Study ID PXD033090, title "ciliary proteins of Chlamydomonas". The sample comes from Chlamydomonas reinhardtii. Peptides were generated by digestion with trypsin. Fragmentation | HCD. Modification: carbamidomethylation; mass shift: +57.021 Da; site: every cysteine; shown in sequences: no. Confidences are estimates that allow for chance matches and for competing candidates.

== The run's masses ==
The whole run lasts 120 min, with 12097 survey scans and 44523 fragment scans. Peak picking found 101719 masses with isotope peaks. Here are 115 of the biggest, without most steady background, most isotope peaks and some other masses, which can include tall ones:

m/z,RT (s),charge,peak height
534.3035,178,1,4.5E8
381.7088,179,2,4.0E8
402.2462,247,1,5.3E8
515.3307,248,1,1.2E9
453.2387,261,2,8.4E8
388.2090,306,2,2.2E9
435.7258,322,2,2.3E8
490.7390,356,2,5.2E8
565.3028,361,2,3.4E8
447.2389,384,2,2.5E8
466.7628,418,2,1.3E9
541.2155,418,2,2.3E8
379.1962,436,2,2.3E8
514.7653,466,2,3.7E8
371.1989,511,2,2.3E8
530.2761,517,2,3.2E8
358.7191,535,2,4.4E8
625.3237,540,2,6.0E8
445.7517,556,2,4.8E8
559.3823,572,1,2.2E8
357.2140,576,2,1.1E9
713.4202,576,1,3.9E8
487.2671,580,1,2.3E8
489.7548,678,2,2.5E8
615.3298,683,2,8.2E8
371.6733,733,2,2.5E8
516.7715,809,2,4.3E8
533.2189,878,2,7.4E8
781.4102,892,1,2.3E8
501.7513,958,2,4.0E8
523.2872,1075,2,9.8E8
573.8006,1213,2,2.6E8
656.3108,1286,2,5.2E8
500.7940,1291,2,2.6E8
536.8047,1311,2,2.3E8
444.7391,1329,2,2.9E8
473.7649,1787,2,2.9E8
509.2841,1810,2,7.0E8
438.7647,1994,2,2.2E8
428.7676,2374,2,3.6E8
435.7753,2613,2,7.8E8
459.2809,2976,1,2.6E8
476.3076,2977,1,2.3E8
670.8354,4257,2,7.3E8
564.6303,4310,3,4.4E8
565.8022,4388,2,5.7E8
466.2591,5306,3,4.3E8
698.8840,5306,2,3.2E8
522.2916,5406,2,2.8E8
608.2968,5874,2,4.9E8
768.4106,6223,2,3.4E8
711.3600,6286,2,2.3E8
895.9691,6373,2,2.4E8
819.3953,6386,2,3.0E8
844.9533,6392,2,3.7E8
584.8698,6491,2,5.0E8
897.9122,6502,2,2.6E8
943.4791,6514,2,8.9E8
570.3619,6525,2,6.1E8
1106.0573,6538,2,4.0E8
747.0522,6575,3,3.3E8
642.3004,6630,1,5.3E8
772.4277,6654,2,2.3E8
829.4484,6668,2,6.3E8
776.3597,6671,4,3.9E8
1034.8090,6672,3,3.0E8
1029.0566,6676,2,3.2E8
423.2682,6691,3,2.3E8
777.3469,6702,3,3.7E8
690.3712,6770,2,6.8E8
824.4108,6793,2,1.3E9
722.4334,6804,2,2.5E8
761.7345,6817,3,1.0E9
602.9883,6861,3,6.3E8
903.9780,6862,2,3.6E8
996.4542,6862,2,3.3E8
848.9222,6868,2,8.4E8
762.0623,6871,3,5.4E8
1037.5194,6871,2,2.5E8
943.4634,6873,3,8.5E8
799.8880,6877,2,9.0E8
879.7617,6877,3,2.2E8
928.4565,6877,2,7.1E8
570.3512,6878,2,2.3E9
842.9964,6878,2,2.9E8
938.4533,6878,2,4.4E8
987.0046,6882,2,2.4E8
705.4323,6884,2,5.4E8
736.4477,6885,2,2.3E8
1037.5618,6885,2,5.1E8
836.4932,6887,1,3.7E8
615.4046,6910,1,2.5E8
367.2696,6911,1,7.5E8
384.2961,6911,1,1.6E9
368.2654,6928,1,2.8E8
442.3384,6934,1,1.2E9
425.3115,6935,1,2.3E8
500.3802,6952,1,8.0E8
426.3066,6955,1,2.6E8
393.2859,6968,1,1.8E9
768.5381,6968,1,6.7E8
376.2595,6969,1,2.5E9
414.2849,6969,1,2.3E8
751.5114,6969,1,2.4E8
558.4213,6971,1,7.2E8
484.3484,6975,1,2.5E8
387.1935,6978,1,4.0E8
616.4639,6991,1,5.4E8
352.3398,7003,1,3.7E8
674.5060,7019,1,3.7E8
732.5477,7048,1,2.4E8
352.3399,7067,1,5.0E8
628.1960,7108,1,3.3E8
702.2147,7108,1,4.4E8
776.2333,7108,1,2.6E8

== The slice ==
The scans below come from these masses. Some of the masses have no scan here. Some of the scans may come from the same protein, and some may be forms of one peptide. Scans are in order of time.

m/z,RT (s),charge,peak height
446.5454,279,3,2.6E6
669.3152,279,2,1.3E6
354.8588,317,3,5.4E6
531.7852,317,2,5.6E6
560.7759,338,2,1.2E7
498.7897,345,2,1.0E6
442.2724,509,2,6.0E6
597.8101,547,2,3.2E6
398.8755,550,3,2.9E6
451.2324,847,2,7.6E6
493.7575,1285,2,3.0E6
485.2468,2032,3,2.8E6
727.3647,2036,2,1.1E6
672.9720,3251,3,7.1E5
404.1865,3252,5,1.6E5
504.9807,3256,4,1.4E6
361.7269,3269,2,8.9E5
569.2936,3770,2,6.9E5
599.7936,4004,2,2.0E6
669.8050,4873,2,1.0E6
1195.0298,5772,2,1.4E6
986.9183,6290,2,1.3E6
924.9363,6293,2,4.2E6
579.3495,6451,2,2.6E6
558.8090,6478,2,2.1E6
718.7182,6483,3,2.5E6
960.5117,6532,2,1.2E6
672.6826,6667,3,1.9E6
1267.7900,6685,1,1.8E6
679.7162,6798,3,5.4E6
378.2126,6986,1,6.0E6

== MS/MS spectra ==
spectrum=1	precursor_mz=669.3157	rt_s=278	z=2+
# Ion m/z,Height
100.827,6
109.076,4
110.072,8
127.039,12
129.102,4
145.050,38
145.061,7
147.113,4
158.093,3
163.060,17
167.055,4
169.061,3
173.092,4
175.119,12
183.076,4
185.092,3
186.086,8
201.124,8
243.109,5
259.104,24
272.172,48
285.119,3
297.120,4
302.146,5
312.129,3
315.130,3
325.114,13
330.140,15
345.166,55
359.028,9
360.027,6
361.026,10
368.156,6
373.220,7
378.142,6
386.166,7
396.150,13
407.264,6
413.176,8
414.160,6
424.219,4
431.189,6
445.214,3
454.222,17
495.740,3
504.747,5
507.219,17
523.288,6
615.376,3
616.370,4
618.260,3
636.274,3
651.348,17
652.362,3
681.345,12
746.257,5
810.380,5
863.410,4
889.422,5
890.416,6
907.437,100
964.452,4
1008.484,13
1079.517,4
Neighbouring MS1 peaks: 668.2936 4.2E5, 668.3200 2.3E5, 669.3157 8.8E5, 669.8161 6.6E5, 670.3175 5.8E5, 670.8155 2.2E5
First choice: SGNATPENGHTPR (99%)
Peak labels:
110.07  Imm-H
145.06  b2+
158.09  y1-NH3+
173.09  int AT
175.12  y1+
186.09  int NA
243.11  int GNA
259.10  b3+
272.17  y2+
302.15  a4+
312.13  b4-H2O+
330.14  b4+
373.22  y3+
413.18  b5-H2O+
414.16  b5-NH3+
431.19  b5+
445.21  y8-H2O++
454.22  y8++
495.74  y9-H2O++
504.75  y9++
636.27  int PENGHT
681.35  y6+
810.38  y7+
889.42  y8-H2O+
890.42  y8-NH3+
907.44  y8+
1008.48  y9+
1079.52  y10+

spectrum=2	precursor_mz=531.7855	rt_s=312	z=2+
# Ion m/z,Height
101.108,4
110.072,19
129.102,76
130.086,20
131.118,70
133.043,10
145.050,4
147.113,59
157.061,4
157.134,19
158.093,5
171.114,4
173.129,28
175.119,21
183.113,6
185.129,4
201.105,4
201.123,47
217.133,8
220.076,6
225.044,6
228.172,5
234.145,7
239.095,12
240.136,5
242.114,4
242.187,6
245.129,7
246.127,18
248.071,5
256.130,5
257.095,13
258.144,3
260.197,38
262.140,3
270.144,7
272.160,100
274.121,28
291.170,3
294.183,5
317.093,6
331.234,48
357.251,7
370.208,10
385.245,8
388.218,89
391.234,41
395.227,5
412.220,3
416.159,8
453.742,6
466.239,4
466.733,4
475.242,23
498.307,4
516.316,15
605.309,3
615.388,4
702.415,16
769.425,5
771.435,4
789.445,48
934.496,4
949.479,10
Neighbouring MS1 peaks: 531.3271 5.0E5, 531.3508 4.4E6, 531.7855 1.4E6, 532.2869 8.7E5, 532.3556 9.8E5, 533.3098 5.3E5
First choice: LCSSVKPGSK (99%)
Peak labels:
101.11  Imm-K
129.10  y1-H2O+
130.09  y1-NH3+
133.04  Imm-C(cam)
147.11  y1+
234.15  y2+
242.11  int PGS
246.13  a2+
274.12  b2+
291.17  y3+
370.21  y4-H2O+
388.22  y4+
395.23  y8++
466.24  y9-H2O++
466.73  y9-NH3++
475.24  y9++
498.31  y5-H2O+
516.32  y5+
615.39  y6+
702.42  y7+
771.44  y8-H2O+
789.45  y8+
949.48  y9+

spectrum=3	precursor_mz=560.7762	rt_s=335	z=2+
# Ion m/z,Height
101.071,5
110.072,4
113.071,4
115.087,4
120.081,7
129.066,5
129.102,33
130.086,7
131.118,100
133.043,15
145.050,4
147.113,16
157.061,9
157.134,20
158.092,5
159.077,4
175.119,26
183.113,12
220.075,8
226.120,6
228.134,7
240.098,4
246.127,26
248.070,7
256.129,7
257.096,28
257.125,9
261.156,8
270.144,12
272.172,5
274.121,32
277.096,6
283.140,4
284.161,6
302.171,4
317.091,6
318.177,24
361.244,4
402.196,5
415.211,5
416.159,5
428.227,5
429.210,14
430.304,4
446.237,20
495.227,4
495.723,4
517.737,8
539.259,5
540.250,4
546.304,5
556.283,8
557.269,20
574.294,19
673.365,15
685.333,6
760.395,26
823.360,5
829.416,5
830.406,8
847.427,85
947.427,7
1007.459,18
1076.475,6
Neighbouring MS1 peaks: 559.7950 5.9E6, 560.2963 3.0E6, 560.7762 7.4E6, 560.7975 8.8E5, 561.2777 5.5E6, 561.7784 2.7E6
First choice: LCSSVQQGNK (99%)
Peak labels:
101.07  Imm-Q
129.10  y1-H2O+
130.09  y1-NH3+
133.04  Imm-C(cam)
147.11  y1+
220.08  int CS-CO
228.13  int VQ
246.13  a2+
248.07  int CS
257.13  int QQ
261.16  y2+
274.12  b2+
318.18  y3+
402.20  int SSVQ
415.21  y8-H2O++
428.23  y4-H2O+
429.21  y4-NH3+
446.24  y4+
495.23  y9-H2O++
495.72  y9-NH3++
557.27  y5-NH3+
574.29  y5+
673.37  y6+
760.40  y7+
829.42  y8-H2O+
830.41  y8-NH3+
847.43  y8+
1007.46  y9+

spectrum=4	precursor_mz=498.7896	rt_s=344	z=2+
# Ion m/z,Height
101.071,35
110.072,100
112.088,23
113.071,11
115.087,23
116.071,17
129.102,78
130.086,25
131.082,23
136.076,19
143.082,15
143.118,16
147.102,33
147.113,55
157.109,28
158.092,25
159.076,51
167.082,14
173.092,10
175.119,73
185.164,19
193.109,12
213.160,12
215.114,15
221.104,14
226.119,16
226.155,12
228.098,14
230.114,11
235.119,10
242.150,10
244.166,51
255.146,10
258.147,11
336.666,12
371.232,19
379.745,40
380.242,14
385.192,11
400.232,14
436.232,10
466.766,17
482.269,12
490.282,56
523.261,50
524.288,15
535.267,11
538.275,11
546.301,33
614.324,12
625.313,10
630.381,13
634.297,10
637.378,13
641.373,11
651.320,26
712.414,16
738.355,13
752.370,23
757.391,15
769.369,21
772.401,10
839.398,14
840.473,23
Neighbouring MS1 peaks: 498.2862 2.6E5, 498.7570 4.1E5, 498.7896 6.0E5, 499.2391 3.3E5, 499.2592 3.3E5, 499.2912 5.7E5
First choice: RQAPALQGR (99%)
Peak labels:
101.07  Imm-Q
112.09  Imm-R-NH3
157.11  y1-H2O+
158.09  y1-NH3+
175.12  y1+
215.11  y2-NH3+
436.23  b4-NH3+
490.28  prec-NH3++
524.29  b5+
637.38  b6+
641.37  y6+
712.41  y7+
840.47  y8+

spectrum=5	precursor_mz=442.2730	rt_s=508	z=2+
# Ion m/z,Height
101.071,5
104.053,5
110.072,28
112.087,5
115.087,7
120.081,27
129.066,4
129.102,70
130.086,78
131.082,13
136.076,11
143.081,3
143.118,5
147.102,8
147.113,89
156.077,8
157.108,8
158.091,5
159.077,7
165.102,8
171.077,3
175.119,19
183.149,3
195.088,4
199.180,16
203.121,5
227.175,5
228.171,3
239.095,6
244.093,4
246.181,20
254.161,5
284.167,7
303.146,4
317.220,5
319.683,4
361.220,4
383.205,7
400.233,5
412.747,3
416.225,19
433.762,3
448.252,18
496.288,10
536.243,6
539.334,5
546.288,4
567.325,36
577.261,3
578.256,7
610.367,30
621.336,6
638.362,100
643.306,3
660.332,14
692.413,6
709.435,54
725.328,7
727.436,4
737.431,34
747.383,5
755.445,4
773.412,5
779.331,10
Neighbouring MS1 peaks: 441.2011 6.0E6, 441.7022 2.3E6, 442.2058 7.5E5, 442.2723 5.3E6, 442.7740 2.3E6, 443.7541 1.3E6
First choice: RPELAAVK (99%)
Peak labels:
112.09  Imm-R-NH3
115.09  int AA-CO
129.10  y1-H2O+
130.09  y1-NH3+
143.08  int AA
147.11  y1+
228.17  y2-H2O+
246.18  y2+
254.16  b2+
284.17  b5++
317.22  y3+
319.68  b6++
383.21  b3+
433.76  prec-NH3++
496.29  b4+
539.33  a5+
567.33  b5+
610.37  a6+
621.34  b6-NH3+
638.36  b6+
709.44  a7+
727.44  y7+
737.43  b7+

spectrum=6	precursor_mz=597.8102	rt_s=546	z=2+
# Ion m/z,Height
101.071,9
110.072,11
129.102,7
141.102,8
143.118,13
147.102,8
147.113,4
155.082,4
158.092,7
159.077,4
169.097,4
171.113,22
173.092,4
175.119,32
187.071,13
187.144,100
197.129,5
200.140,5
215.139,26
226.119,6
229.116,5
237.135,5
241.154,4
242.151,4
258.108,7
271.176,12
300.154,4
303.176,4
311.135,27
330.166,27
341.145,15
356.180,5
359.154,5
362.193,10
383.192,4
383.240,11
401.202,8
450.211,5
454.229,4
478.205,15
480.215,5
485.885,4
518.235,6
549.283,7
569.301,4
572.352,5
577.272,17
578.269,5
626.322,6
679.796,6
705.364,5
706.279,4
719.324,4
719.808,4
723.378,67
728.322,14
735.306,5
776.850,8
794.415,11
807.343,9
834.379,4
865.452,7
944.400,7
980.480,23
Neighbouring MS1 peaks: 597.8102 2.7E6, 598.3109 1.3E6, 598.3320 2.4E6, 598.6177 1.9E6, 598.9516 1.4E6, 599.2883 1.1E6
First choice: TLDAAPGGEHVK (99%)
Peak labels:
110.07  Imm-H
129.10  y1-H2O+
141.10  int AP-CO
147.11  y1+
155.08  int PG
159.08  int DA-CO
169.10  int AP
187.07  int DA
187.14  a2+
197.13  b2-H2O+
215.14  b2+
226.12  int APG
229.12  int LD
237.14  int HV
258.11  int DAA
300.15  int LDA
330.17  b3+
341.15  int PGGE
362.19  y7++
383.19  b4-H2O+
383.24  y3+
401.20  b4+
454.23  b5-H2O+
478.21  int PGGEH
577.27  int PGGEHV
705.36  y7-H2O+
723.38  y7+
794.42  y8+
865.45  y9+
980.48  y10+
Likely interfering peptide: VAAPPGANTAHTNCEGAR (3+), giving b2+ 171.11, y1+ 175.12, b3+ 242.15, y3+ 303.18, y7+ 807.34, y8+ 944.40

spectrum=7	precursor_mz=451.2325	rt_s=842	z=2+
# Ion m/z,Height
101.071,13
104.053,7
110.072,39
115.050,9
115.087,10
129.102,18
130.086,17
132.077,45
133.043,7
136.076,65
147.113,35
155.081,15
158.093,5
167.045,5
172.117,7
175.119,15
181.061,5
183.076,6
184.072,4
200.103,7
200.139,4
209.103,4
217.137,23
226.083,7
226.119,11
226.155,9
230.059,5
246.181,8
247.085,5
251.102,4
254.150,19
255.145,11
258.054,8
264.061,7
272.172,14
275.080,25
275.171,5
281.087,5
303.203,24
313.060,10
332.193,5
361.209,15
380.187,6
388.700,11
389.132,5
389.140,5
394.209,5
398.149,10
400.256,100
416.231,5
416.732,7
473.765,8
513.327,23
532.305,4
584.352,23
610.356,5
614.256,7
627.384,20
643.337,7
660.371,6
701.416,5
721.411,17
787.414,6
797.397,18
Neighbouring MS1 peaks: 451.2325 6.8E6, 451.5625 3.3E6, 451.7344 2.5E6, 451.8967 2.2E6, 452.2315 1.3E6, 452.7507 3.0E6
First choice: NCNLPGVK (99%)
Peak labels:
129.10  y1-H2O+
130.09  y1-NH3+
133.04  Imm-C(cam)
147.11  y1+
246.18  y2+
247.09  a2+
254.15  int PGV
258.05  b2-NH3+
275.08  b2+
303.20  y3+
394.21  y7++
400.26  y4+
610.36  y6-NH3+
627.38  y6+
787.41  y7+

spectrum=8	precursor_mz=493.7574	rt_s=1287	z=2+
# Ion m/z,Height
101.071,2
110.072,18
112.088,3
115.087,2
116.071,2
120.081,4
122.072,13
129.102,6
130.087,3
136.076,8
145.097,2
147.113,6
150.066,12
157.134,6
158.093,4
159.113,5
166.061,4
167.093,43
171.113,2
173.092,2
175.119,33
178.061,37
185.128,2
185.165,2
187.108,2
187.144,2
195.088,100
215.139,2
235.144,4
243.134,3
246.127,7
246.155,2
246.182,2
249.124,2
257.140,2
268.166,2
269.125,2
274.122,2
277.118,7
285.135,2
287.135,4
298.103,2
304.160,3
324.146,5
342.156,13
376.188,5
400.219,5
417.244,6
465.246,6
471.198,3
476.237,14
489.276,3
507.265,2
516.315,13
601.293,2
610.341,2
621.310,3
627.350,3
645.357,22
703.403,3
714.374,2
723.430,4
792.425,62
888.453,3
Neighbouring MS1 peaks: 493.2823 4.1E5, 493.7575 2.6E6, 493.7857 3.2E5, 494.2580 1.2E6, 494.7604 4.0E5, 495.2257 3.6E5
First choice: GHFEVLER (99%)
Peak labels:
110.07  Imm-H
112.09  Imm-R-NH3
120.08  Imm-F
158.09  y1-NH3+
167.09  a2+
175.12  y1+
195.09  b2+
215.14  int LE-CO
243.13  int LE
249.12  int FE-CO
257.14  int HF-CO
277.12  int FE
285.14  int HF
287.14  y2-NH3+
304.16  y2+
324.15  b3-H2O+
342.16  b3+
376.19  int FEV
400.22  y3-NH3+
417.24  y3+
465.25  y7++
471.20  b4+
516.32  y4+
627.35  y5-H2O+
645.36  y5+
792.43  y6+

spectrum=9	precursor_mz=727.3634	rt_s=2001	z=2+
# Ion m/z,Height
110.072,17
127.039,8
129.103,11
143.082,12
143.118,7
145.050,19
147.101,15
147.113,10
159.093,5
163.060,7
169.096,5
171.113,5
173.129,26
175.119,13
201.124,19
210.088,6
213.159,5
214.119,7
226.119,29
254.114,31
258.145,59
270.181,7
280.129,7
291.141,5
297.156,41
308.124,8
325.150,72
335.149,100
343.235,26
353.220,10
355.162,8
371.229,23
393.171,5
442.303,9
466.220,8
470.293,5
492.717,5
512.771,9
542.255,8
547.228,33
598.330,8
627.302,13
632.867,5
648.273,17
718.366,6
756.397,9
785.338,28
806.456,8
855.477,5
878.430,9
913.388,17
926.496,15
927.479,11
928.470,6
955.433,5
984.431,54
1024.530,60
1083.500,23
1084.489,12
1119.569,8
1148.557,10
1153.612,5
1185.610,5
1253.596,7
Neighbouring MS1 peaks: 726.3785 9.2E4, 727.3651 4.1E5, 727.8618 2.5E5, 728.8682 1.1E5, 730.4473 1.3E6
First choice: SLGLVAQHTPDCR (99%)
Peak labels:
110.07  Imm-H
143.12  int LG-CO
171.11  int LG
173.13  a2+
175.12  y1+
201.12  b2+
213.16  int LV
258.15  b3+
270.18  int GLV
335.15  y2+
343.24  a4+
353.22  b4-H2O+
371.23  b4+
393.17  y6++
442.30  a5+
470.29  b5+
492.72  y8++
542.26  y9++
547.23  y4+
627.30  y11++
648.27  y5+
718.37  prec-H2O++
785.34  y6+
806.46  b8+
913.39  y7+
984.43  y8+
1083.50  y9+
1119.57  b11+
1253.60  y11+

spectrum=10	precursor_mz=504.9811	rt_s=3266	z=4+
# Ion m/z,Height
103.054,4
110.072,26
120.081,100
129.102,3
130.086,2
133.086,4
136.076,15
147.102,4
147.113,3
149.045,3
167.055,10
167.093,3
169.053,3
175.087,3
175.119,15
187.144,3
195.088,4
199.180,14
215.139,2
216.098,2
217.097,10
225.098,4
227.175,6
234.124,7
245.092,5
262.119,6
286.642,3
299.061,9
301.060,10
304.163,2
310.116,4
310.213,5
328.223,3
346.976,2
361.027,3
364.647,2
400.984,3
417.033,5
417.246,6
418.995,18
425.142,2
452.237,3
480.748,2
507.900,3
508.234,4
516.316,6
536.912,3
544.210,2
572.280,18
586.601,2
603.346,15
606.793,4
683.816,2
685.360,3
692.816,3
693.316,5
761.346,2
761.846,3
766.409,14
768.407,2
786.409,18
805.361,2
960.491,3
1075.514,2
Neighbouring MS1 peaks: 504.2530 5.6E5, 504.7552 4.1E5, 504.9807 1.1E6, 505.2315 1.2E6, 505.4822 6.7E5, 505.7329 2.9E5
First choice: FNFSHGDHDGHYSVLER (99%)
Peak labels:
110.07  Imm-H
120.08  Imm-F
136.08  Imm-Y
167.09  int HG-CO
175.12  y1+
195.09  int HG
225.10  int SH
234.12  a2+
245.09  b2-NH3+
262.12  b2+
304.16  y2+
310.12  int HGD
417.25  y3+
425.14  int GDHD
452.24  y7++
480.75  y8++
507.90  y13+++
508.23  y13+++ 13C
516.32  y4+
536.91  y14+++
603.35  y5+
606.79  y10++
683.82  y12-H2O++
692.82  y12++
693.32  y12++ 13C
761.35  y13++
761.85  y13++ 13C
766.41  y6+
960.49  y8+
1075.51  y9+

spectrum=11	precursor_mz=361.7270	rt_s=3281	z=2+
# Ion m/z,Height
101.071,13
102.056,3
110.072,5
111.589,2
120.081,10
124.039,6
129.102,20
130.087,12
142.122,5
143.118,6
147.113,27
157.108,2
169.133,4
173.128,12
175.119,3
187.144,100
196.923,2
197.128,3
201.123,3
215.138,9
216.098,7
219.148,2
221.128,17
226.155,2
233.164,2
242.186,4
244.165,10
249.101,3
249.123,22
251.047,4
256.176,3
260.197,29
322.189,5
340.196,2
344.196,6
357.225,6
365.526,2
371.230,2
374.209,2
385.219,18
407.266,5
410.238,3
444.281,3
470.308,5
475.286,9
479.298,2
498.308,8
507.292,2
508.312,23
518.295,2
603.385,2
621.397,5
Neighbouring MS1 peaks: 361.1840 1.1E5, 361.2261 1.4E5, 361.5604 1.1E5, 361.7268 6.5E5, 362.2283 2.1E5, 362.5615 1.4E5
First choice: unassigned

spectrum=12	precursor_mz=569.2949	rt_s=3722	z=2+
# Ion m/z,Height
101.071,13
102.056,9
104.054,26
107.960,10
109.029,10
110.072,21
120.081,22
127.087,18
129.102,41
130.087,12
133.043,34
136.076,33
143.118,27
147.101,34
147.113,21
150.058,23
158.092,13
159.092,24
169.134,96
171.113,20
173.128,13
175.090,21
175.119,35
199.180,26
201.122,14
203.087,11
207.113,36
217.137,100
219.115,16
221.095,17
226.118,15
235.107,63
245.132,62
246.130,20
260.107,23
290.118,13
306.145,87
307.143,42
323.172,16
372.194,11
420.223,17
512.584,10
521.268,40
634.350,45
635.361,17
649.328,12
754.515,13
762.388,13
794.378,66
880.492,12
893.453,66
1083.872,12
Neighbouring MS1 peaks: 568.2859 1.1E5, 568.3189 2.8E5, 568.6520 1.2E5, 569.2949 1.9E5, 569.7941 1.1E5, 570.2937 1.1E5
First choice: LMVCITTSGR (99%)
Peak labels:
104.05  Imm-M
133.04  Imm-C(cam)
158.09  y1-NH3+
175.12  y1+
217.14  a2+
245.13  b2+
420.22  y4+
521.27  y5+
634.35  y6+
794.38  y7+
893.45  y8+

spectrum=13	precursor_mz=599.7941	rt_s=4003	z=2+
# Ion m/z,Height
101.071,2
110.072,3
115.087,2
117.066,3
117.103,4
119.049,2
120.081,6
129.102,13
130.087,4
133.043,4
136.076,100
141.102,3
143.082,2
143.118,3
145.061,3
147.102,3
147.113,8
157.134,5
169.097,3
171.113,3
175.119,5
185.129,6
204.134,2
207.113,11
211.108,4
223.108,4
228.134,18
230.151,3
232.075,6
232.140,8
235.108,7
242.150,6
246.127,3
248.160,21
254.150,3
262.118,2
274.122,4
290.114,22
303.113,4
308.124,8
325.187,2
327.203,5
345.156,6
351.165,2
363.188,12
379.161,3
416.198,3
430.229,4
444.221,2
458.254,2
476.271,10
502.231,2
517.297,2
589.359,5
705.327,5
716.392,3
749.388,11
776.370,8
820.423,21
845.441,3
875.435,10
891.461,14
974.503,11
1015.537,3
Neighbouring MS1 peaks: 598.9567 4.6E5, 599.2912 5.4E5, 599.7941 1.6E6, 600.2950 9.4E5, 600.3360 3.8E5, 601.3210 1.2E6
First choice: GSYAACLLDTK (99%)
Peak labels:
115.09  int AA-CO
117.07  a2+
129.10  y1-H2O+
130.09  y1-NH3+
133.04  Imm-C(cam)
136.08  Imm-Y
143.08  int AA
145.06  b2+
147.11  y1+
207.11  int YA-CO
230.15  y2-H2O+
232.08  int AC
235.11  int YA
246.13  int CL-CO
248.16  y2+
274.12  int CL
290.11  b3-H2O+
303.11  int AAC
308.12  b3+
345.16  int ACL
351.17  a4+
363.19  y3+
379.16  b4+
416.20  int AACL
476.27  y4+
502.23  int CLLD
589.36  y5+
749.39  y6+
820.42  y7+
891.46  y8+

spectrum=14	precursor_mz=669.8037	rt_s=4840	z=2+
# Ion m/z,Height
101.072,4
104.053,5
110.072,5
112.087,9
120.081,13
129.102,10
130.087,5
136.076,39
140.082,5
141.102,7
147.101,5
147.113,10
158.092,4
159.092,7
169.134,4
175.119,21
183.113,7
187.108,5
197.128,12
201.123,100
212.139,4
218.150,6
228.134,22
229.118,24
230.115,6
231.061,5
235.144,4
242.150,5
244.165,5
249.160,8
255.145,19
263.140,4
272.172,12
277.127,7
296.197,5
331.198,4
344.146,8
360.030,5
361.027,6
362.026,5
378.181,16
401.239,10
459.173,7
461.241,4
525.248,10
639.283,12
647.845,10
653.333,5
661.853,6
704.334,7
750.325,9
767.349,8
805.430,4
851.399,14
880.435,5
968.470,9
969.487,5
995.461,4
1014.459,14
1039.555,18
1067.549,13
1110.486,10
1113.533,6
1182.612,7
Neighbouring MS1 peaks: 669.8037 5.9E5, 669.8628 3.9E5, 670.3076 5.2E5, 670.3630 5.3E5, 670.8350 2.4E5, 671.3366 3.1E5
First choice: DIDDLQNFCAK (99%)
Peak labels:
101.07  Imm-Q
120.08  Imm-F
129.10  y1-H2O+
130.09  y1-NH3+
147.11  y1+
201.12  a2+
218.15  y2+
229.12  b2+
344.15  b3+
378.18  y3+
459.17  b4+
525.25  y4+
750.33  y6-NH3+
767.35  y6+
880.44  y7+
995.46  y8+
1110.49  y9+

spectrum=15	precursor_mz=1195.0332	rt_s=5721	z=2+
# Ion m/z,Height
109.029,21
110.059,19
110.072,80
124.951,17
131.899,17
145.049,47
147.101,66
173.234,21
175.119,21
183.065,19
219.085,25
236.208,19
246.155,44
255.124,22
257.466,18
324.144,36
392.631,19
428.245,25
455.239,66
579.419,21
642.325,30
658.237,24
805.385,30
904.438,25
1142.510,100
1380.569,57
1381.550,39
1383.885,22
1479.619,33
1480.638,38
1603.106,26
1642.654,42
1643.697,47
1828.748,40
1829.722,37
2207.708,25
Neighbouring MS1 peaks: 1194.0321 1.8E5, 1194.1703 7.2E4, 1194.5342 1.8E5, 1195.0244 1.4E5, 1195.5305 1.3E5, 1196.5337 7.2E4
First choice: no reliable match

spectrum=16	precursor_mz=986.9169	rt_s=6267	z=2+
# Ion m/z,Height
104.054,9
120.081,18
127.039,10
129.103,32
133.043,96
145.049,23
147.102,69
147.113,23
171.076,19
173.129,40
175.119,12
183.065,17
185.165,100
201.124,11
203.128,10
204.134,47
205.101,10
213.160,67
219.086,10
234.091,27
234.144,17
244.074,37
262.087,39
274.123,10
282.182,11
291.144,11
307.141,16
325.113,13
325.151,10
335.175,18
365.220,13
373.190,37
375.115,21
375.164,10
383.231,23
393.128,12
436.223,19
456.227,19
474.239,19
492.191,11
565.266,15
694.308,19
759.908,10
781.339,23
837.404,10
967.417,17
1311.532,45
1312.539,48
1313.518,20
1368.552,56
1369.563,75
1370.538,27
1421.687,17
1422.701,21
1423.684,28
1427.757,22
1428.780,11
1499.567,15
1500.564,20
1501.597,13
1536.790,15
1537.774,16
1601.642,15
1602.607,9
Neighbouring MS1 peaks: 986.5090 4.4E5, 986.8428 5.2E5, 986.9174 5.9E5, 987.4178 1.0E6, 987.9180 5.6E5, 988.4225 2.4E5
First choice: VICTMGPSCWSEETMGK (99%)
Peak labels:
104.05  Imm-M
129.10  y1-H2O+
133.04  Imm-C(cam)
147.11  y1+
185.17  a2+
204.13  y2+
213.16  b2+
335.18  y3+
373.19  b3+
375.12  int CTM-H2O
393.13  int CTM
436.22  y4+
456.23  b4-H2O+
474.24  b4+
565.27  y5+
694.31  y6+
781.34  y7+
967.42  y8+
1311.53  y11+
1312.54  y11+ 13C
1368.55  y12+
1369.56  y12+ 13C

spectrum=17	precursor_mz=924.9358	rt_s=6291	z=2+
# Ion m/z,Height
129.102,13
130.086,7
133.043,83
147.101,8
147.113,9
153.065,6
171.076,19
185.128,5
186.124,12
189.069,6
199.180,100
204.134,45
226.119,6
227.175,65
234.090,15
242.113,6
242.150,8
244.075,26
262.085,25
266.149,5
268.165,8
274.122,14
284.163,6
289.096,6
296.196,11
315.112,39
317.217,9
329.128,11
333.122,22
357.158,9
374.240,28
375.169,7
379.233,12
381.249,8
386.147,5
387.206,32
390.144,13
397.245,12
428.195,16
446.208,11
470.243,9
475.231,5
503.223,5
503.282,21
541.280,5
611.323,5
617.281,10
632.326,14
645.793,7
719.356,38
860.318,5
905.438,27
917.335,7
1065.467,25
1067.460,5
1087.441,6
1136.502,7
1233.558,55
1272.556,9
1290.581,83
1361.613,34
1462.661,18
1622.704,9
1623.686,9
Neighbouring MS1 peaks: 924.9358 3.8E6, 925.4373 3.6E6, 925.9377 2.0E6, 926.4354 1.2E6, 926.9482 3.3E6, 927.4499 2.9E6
First choice: IICTAGPACWSEEGLGK (99%)
Peak labels:
129.10  y1-H2O+
130.09  y1-NH3+
133.04  Imm-C(cam)
147.11  y1+
186.12  y2-H2O+
199.18  a2+
204.13  y2+
226.12  int AGP
227.18  b2+
234.09  int CT-CO
244.08  int CT-H2O
262.09  int CT
274.12  int IC
315.11  int CTA-H2O
317.22  y3+
329.13  int PAC
333.12  int CTA
357.16  int ICT-H2O
374.24  y4+
375.17  int ICT
386.15  int GPAC
387.21  b3+
390.14  int CTAG
446.21  int ICTA
470.24  b4-H2O+
503.28  y5+
541.28  b5-H2O+
617.28  y11++
632.33  y6+
645.79  y12++
719.36  y7+
905.44  y8+
1065.47  y9+
1136.50  y10+
1233.56  y11+
1272.56  y12-H2O+
1290.58  y12+
1361.61  y13+
1462.66  y14+
1622.70  y15+

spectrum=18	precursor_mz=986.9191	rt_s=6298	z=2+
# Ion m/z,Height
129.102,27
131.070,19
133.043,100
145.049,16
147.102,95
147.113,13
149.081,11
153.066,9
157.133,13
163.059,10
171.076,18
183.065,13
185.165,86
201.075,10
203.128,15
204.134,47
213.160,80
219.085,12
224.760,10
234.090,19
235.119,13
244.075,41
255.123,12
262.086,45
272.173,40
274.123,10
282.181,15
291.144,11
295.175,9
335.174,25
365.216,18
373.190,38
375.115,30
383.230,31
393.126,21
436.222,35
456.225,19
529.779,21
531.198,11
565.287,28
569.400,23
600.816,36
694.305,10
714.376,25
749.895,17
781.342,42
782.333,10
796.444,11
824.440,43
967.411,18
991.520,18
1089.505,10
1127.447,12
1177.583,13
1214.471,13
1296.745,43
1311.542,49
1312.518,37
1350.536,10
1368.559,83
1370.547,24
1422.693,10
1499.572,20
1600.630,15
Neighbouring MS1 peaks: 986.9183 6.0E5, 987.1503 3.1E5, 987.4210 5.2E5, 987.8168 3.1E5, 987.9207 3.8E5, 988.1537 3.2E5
The same precursor as scan 16. Recurring here: scan 16's y2+, y3+, y4+, y6+, y7+, y8+, y11+ and y12+.
First choice: VICTMGPSCWSEETMGK (99%)
Peak labels:
129.10  y1-H2O+
133.04  Imm-C(cam)
147.11  y1+
185.17  a2+
204.13  y2+
213.16  b2+
335.17  y3+
373.19  b3+
375.12  int CTM-H2O
393.13  int CTM
436.22  y4+
456.23  b4-H2O+
531.20  int PSCW
694.31  y6+
781.34  y7+
967.41  y8+
1127.45  y9+
1214.47  y10+
1311.54  y11+
1350.54  y12-H2O+
1368.56  y12+
1600.63  y14+

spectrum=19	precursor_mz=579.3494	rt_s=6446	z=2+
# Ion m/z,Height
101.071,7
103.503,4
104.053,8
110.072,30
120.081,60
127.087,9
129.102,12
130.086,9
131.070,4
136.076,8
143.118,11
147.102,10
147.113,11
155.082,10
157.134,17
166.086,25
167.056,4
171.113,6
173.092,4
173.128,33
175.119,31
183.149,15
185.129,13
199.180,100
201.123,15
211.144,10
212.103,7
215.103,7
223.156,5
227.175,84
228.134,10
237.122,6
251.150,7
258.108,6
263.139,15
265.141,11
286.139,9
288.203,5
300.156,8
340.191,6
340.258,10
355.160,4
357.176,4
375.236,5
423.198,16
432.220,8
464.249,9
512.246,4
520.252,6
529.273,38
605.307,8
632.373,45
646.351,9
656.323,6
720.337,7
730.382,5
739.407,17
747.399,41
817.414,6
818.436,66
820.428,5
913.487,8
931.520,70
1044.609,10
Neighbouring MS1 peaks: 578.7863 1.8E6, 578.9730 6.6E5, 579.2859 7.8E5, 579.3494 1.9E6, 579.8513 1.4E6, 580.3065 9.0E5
First choice: ILLADGSISIR (99%)
Peak labels:
157.13  int LA-CO
173.13  int SI-CO
175.12  y1+
185.13  int LA
199.18  a2+
201.12  int SI
227.18  b2+
288.20  y2+
300.16  int LAD
340.26  b3+
357.18  int LADG
375.24  y3+
632.37  y6+
747.40  y7+
818.44  y8+
931.52  y9+
1044.61  y10+

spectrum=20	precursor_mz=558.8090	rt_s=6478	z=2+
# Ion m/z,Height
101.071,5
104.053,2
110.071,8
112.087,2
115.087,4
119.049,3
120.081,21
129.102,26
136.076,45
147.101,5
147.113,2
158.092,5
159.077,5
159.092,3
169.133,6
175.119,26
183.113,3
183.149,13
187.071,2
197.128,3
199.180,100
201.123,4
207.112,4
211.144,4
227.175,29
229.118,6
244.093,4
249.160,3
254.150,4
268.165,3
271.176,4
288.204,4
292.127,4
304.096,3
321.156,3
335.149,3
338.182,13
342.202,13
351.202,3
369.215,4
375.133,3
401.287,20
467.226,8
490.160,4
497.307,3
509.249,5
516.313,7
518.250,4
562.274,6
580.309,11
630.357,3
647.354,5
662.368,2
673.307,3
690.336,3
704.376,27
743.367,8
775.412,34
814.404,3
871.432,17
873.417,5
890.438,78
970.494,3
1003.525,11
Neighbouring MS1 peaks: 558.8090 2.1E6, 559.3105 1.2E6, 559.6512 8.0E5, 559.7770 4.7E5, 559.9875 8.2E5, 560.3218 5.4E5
First choice: LLDAGMDIIR (99%)
Peak labels:
104.05  Imm-M
112.09  Imm-R-NH3
158.09  y1-NH3+
159.08  int DA-CO
175.12  y1+
187.07  int DA
199.18  a2+
201.12  int LD-CO
227.18  b2+
229.12  int LD
244.09  int DAG
271.18  y2-NH3+
288.20  y2+
304.10  int GMD
342.20  b3+
375.13  int DAGM
401.29  y3+
516.31  y4+
647.35  y5+
704.38  y6+
775.41  y7+
873.42  y8-NH3+
890.44  y8+
1003.53  y9+
Likely interfering peptide: LKPIGTPVGAYLEYR (3+), giving y2+ 338.18, y3+ 467.23, y4+ 580.31, y5+ 743.37, y6+ 814.40, y7+ 871.43, y8+ 970.49

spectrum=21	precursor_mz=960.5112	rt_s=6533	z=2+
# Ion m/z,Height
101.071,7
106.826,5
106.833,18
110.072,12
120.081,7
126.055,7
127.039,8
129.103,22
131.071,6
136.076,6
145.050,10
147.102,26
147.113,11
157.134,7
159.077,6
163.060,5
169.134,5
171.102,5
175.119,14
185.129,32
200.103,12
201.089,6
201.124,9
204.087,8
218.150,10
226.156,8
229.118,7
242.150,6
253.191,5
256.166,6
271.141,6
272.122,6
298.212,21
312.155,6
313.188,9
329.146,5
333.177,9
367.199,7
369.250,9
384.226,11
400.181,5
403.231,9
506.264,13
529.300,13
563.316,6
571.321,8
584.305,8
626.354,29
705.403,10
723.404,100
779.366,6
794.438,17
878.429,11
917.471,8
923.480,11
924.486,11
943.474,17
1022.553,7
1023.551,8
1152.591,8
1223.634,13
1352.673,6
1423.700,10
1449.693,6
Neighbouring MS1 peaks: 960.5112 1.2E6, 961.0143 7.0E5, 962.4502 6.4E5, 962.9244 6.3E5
First choice: LALAQAEAEVEAPPPVDAK at M+1 (98%)
Peak labels:
101.07  Imm-Q
129.10  y1-H2O+
147.11  y1+
157.13  a2+
185.13  b2+
200.10  int AQ
201.09  int AE
201.12  y2-NH3+
218.15  y2+
229.12  int EV
256.17  int ALA
271.14  int AQA
272.12  int AEA
298.21  b3+
312.16  int PVD
313.19  int LAQ
329.15  int QAE
333.18  y3+
369.25  b4+
384.23  int ALAQ
400.18  int AQAE
506.26  int PPPVD
529.30  y5+
626.35  y6+
723.40  y7+
794.44  y8+
923.48  y9+
924.49  y9+ 13C
1022.55  y10+
1023.55  y10+ 13C

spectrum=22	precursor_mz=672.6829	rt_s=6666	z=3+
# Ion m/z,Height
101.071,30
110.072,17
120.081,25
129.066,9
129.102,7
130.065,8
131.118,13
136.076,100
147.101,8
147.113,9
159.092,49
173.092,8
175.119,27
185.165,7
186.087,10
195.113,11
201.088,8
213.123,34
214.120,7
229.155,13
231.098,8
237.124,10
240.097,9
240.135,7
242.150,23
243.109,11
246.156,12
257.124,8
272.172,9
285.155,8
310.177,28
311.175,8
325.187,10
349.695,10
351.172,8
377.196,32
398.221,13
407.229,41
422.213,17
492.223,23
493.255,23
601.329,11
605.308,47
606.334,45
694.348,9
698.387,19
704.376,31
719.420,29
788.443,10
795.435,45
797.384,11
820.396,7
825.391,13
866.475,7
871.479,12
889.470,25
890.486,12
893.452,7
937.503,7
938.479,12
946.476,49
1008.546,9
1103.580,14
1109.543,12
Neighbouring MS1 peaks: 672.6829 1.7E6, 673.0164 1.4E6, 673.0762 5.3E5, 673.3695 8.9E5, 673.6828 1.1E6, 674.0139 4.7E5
First choice: AAAHAALLSTYGGQVLDMAR (99%)
Peak labels:
101.07  Imm-Q
110.07  Imm-H
136.08  Imm-Y
175.12  y1+
186.09  int GQ
214.12  b3+
243.11  int GGQ
246.16  y2+
285.16  int GQV
377.20  y3+
422.21  b5+
492.22  y4+
493.26  b6+
605.31  y5+
606.33  b7+
704.38  y6+
719.42  b8+
788.44  b9-H2O+
893.45  y17-NH3++
946.48  y9+
1109.54  y10+

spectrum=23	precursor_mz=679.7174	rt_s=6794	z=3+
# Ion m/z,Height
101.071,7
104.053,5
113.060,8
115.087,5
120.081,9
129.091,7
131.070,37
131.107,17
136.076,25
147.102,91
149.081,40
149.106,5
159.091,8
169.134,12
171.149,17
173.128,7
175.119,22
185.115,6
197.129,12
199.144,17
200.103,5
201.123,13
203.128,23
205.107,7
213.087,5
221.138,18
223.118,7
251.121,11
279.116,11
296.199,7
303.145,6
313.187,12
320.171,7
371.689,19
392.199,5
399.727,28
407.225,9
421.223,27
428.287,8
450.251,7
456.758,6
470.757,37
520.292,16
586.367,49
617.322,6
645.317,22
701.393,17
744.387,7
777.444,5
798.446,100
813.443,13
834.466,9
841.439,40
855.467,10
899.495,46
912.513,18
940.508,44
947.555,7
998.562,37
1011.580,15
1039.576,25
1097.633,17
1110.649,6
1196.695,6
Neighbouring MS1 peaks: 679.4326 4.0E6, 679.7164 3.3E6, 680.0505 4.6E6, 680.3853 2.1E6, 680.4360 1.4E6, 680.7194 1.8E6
First choice: YRPPMPVVVVTPDAQLVR (99%)
Peak labels:
101.07  Imm-Q
104.05  Imm-M
136.08  Imm-Y
169.13  int PV-CO
171.15  int VV-CO
173.13  int VT-CO
175.12  y1+
197.13  int PV
199.14  int VV
200.10  int AQ
201.12  int VT
213.09  int PD
296.20  int PVV
303.15  b2-NH3+
313.19  int AQL
320.17  b2+
371.69  b6++
399.73  y7++
421.22  b7++
450.25  y8++
470.76  b8++
520.29  b9++
586.37  y5+
617.32  a5+
645.32  b5+
701.39  y6+
798.45  y7+
813.44  a7+
841.44  b7+
899.50  y8+
912.51  a8+
940.51  b8+
998.56  y9+
1011.58  a9+
1039.58  b9+
1097.63  y10+
1196.70  y11+

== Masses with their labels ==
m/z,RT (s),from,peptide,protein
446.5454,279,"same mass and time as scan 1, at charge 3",SGNATPENGHTPR,Pyruvate kinase (A0A2K3DST4)
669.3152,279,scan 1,SGNATPENGHTPR,Pyruvate kinase (A0A2K3DST4)
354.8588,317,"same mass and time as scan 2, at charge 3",LCSSVKPGSK,Pyruvate kinase (A0A2K3DST4)
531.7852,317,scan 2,LCSSVKPGSK,Pyruvate kinase (A0A2K3DST4)
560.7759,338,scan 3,LCSSVQQGNK,Pyruvate kinase (A0A2K3DST4)
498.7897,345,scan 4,RQAPALQGR,Flagellar associated protein (A0A2K3DDV4)
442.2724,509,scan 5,RPELAAVK,Flagellar associated protein (A0A2K3DDV4)
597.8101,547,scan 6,TLDAAPGGEHVK,Pyruvate kinase (A0A2K3DST4)
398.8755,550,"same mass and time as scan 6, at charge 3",TLDAAPGGEHVK,Pyruvate kinase (A0A2K3DST4)
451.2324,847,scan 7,NCNLPGVK,Pyruvate kinase (A0A2K3DST4)
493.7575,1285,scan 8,GHFEVLER,Pyruvate kinase (A0A2K3DST4)
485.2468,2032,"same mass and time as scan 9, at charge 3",SLGLVAQHTPDCR,Pyruvate kinase (A0A2K3DST4)
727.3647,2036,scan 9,SLGLVAQHTPDCR,Pyruvate kinase (A0A2K3DST4)
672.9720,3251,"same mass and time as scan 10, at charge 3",FNFSHGDHDGHYSVLER,Pyruvate kinase (A0A2K3DST4)
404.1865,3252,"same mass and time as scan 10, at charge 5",FNFSHGDHDGHYSVLER,Pyruvate kinase (A0A2K3DST4)
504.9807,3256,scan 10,FNFSHGDHDGHYSVLER,Pyruvate kinase (A0A2K3DST4)
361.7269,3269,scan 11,not assigned,-
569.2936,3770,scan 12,LMVCITTSGR,Pyruvate kinase (A0A2K3DST4)
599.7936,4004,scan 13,GSYAACLLDTK,Pyruvate kinase (A0A2K3DST4)
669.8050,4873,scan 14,DIDDLQNFCAK,Pyruvate kinase (A0A2K3DST4)
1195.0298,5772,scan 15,not assigned,-
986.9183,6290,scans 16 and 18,VICTMGPSCWSEETMGK,Pyruvate kinase (A0A2K3DST4)
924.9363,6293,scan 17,IICTAGPACWSEEGLGK,Pyruvate kinase (A0A2K3DST4)
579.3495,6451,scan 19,ILLADGSISIR,Pyruvate kinase (A0A2K3DST4)
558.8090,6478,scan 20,LLDAGMDIIR,Pyruvate kinase (A0A2K3DST4)
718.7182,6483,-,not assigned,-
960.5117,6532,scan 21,LALAQAEAEVEAPPPVDAK at M+1,Flagellar associated protein (A0A2K3DDV4)
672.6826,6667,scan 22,AAAHAALLSTYGGQVLDMAR,Flagellar associated protein (A0A2K3DDV4)
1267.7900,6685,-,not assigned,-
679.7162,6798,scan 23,YRPPMPVVVVTPDAQLVR,Pyruvate kinase (A0A2K3DST4)
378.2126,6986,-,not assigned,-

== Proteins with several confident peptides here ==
- Scans 1, 2, 3, 6, 7, 8, 9, 10, 12, 13, 14, 16, 17, 18, 19, 20 and 23: 16 peptides of Pyruvate kinase (CHLRE_05g234700v5, A0A2K3DST4). These scans cover residues 32-44, 162-178, 189-205, 214-224, 279-299, 324-331, 374-385, 633-645, 722-748, 758-765, 850-859, 912-922, 1116-1125 and 1133-1150 of its 2306 residues.
- Scans 4, 5, 21 and 22: 4 peptides of Flagellar associated protein (CHLRE_09g387689v5, A0A2K3DDV4). These scans cover residues 1357-1364, 1371-1399 and 1444-1462 of its 1638 residues.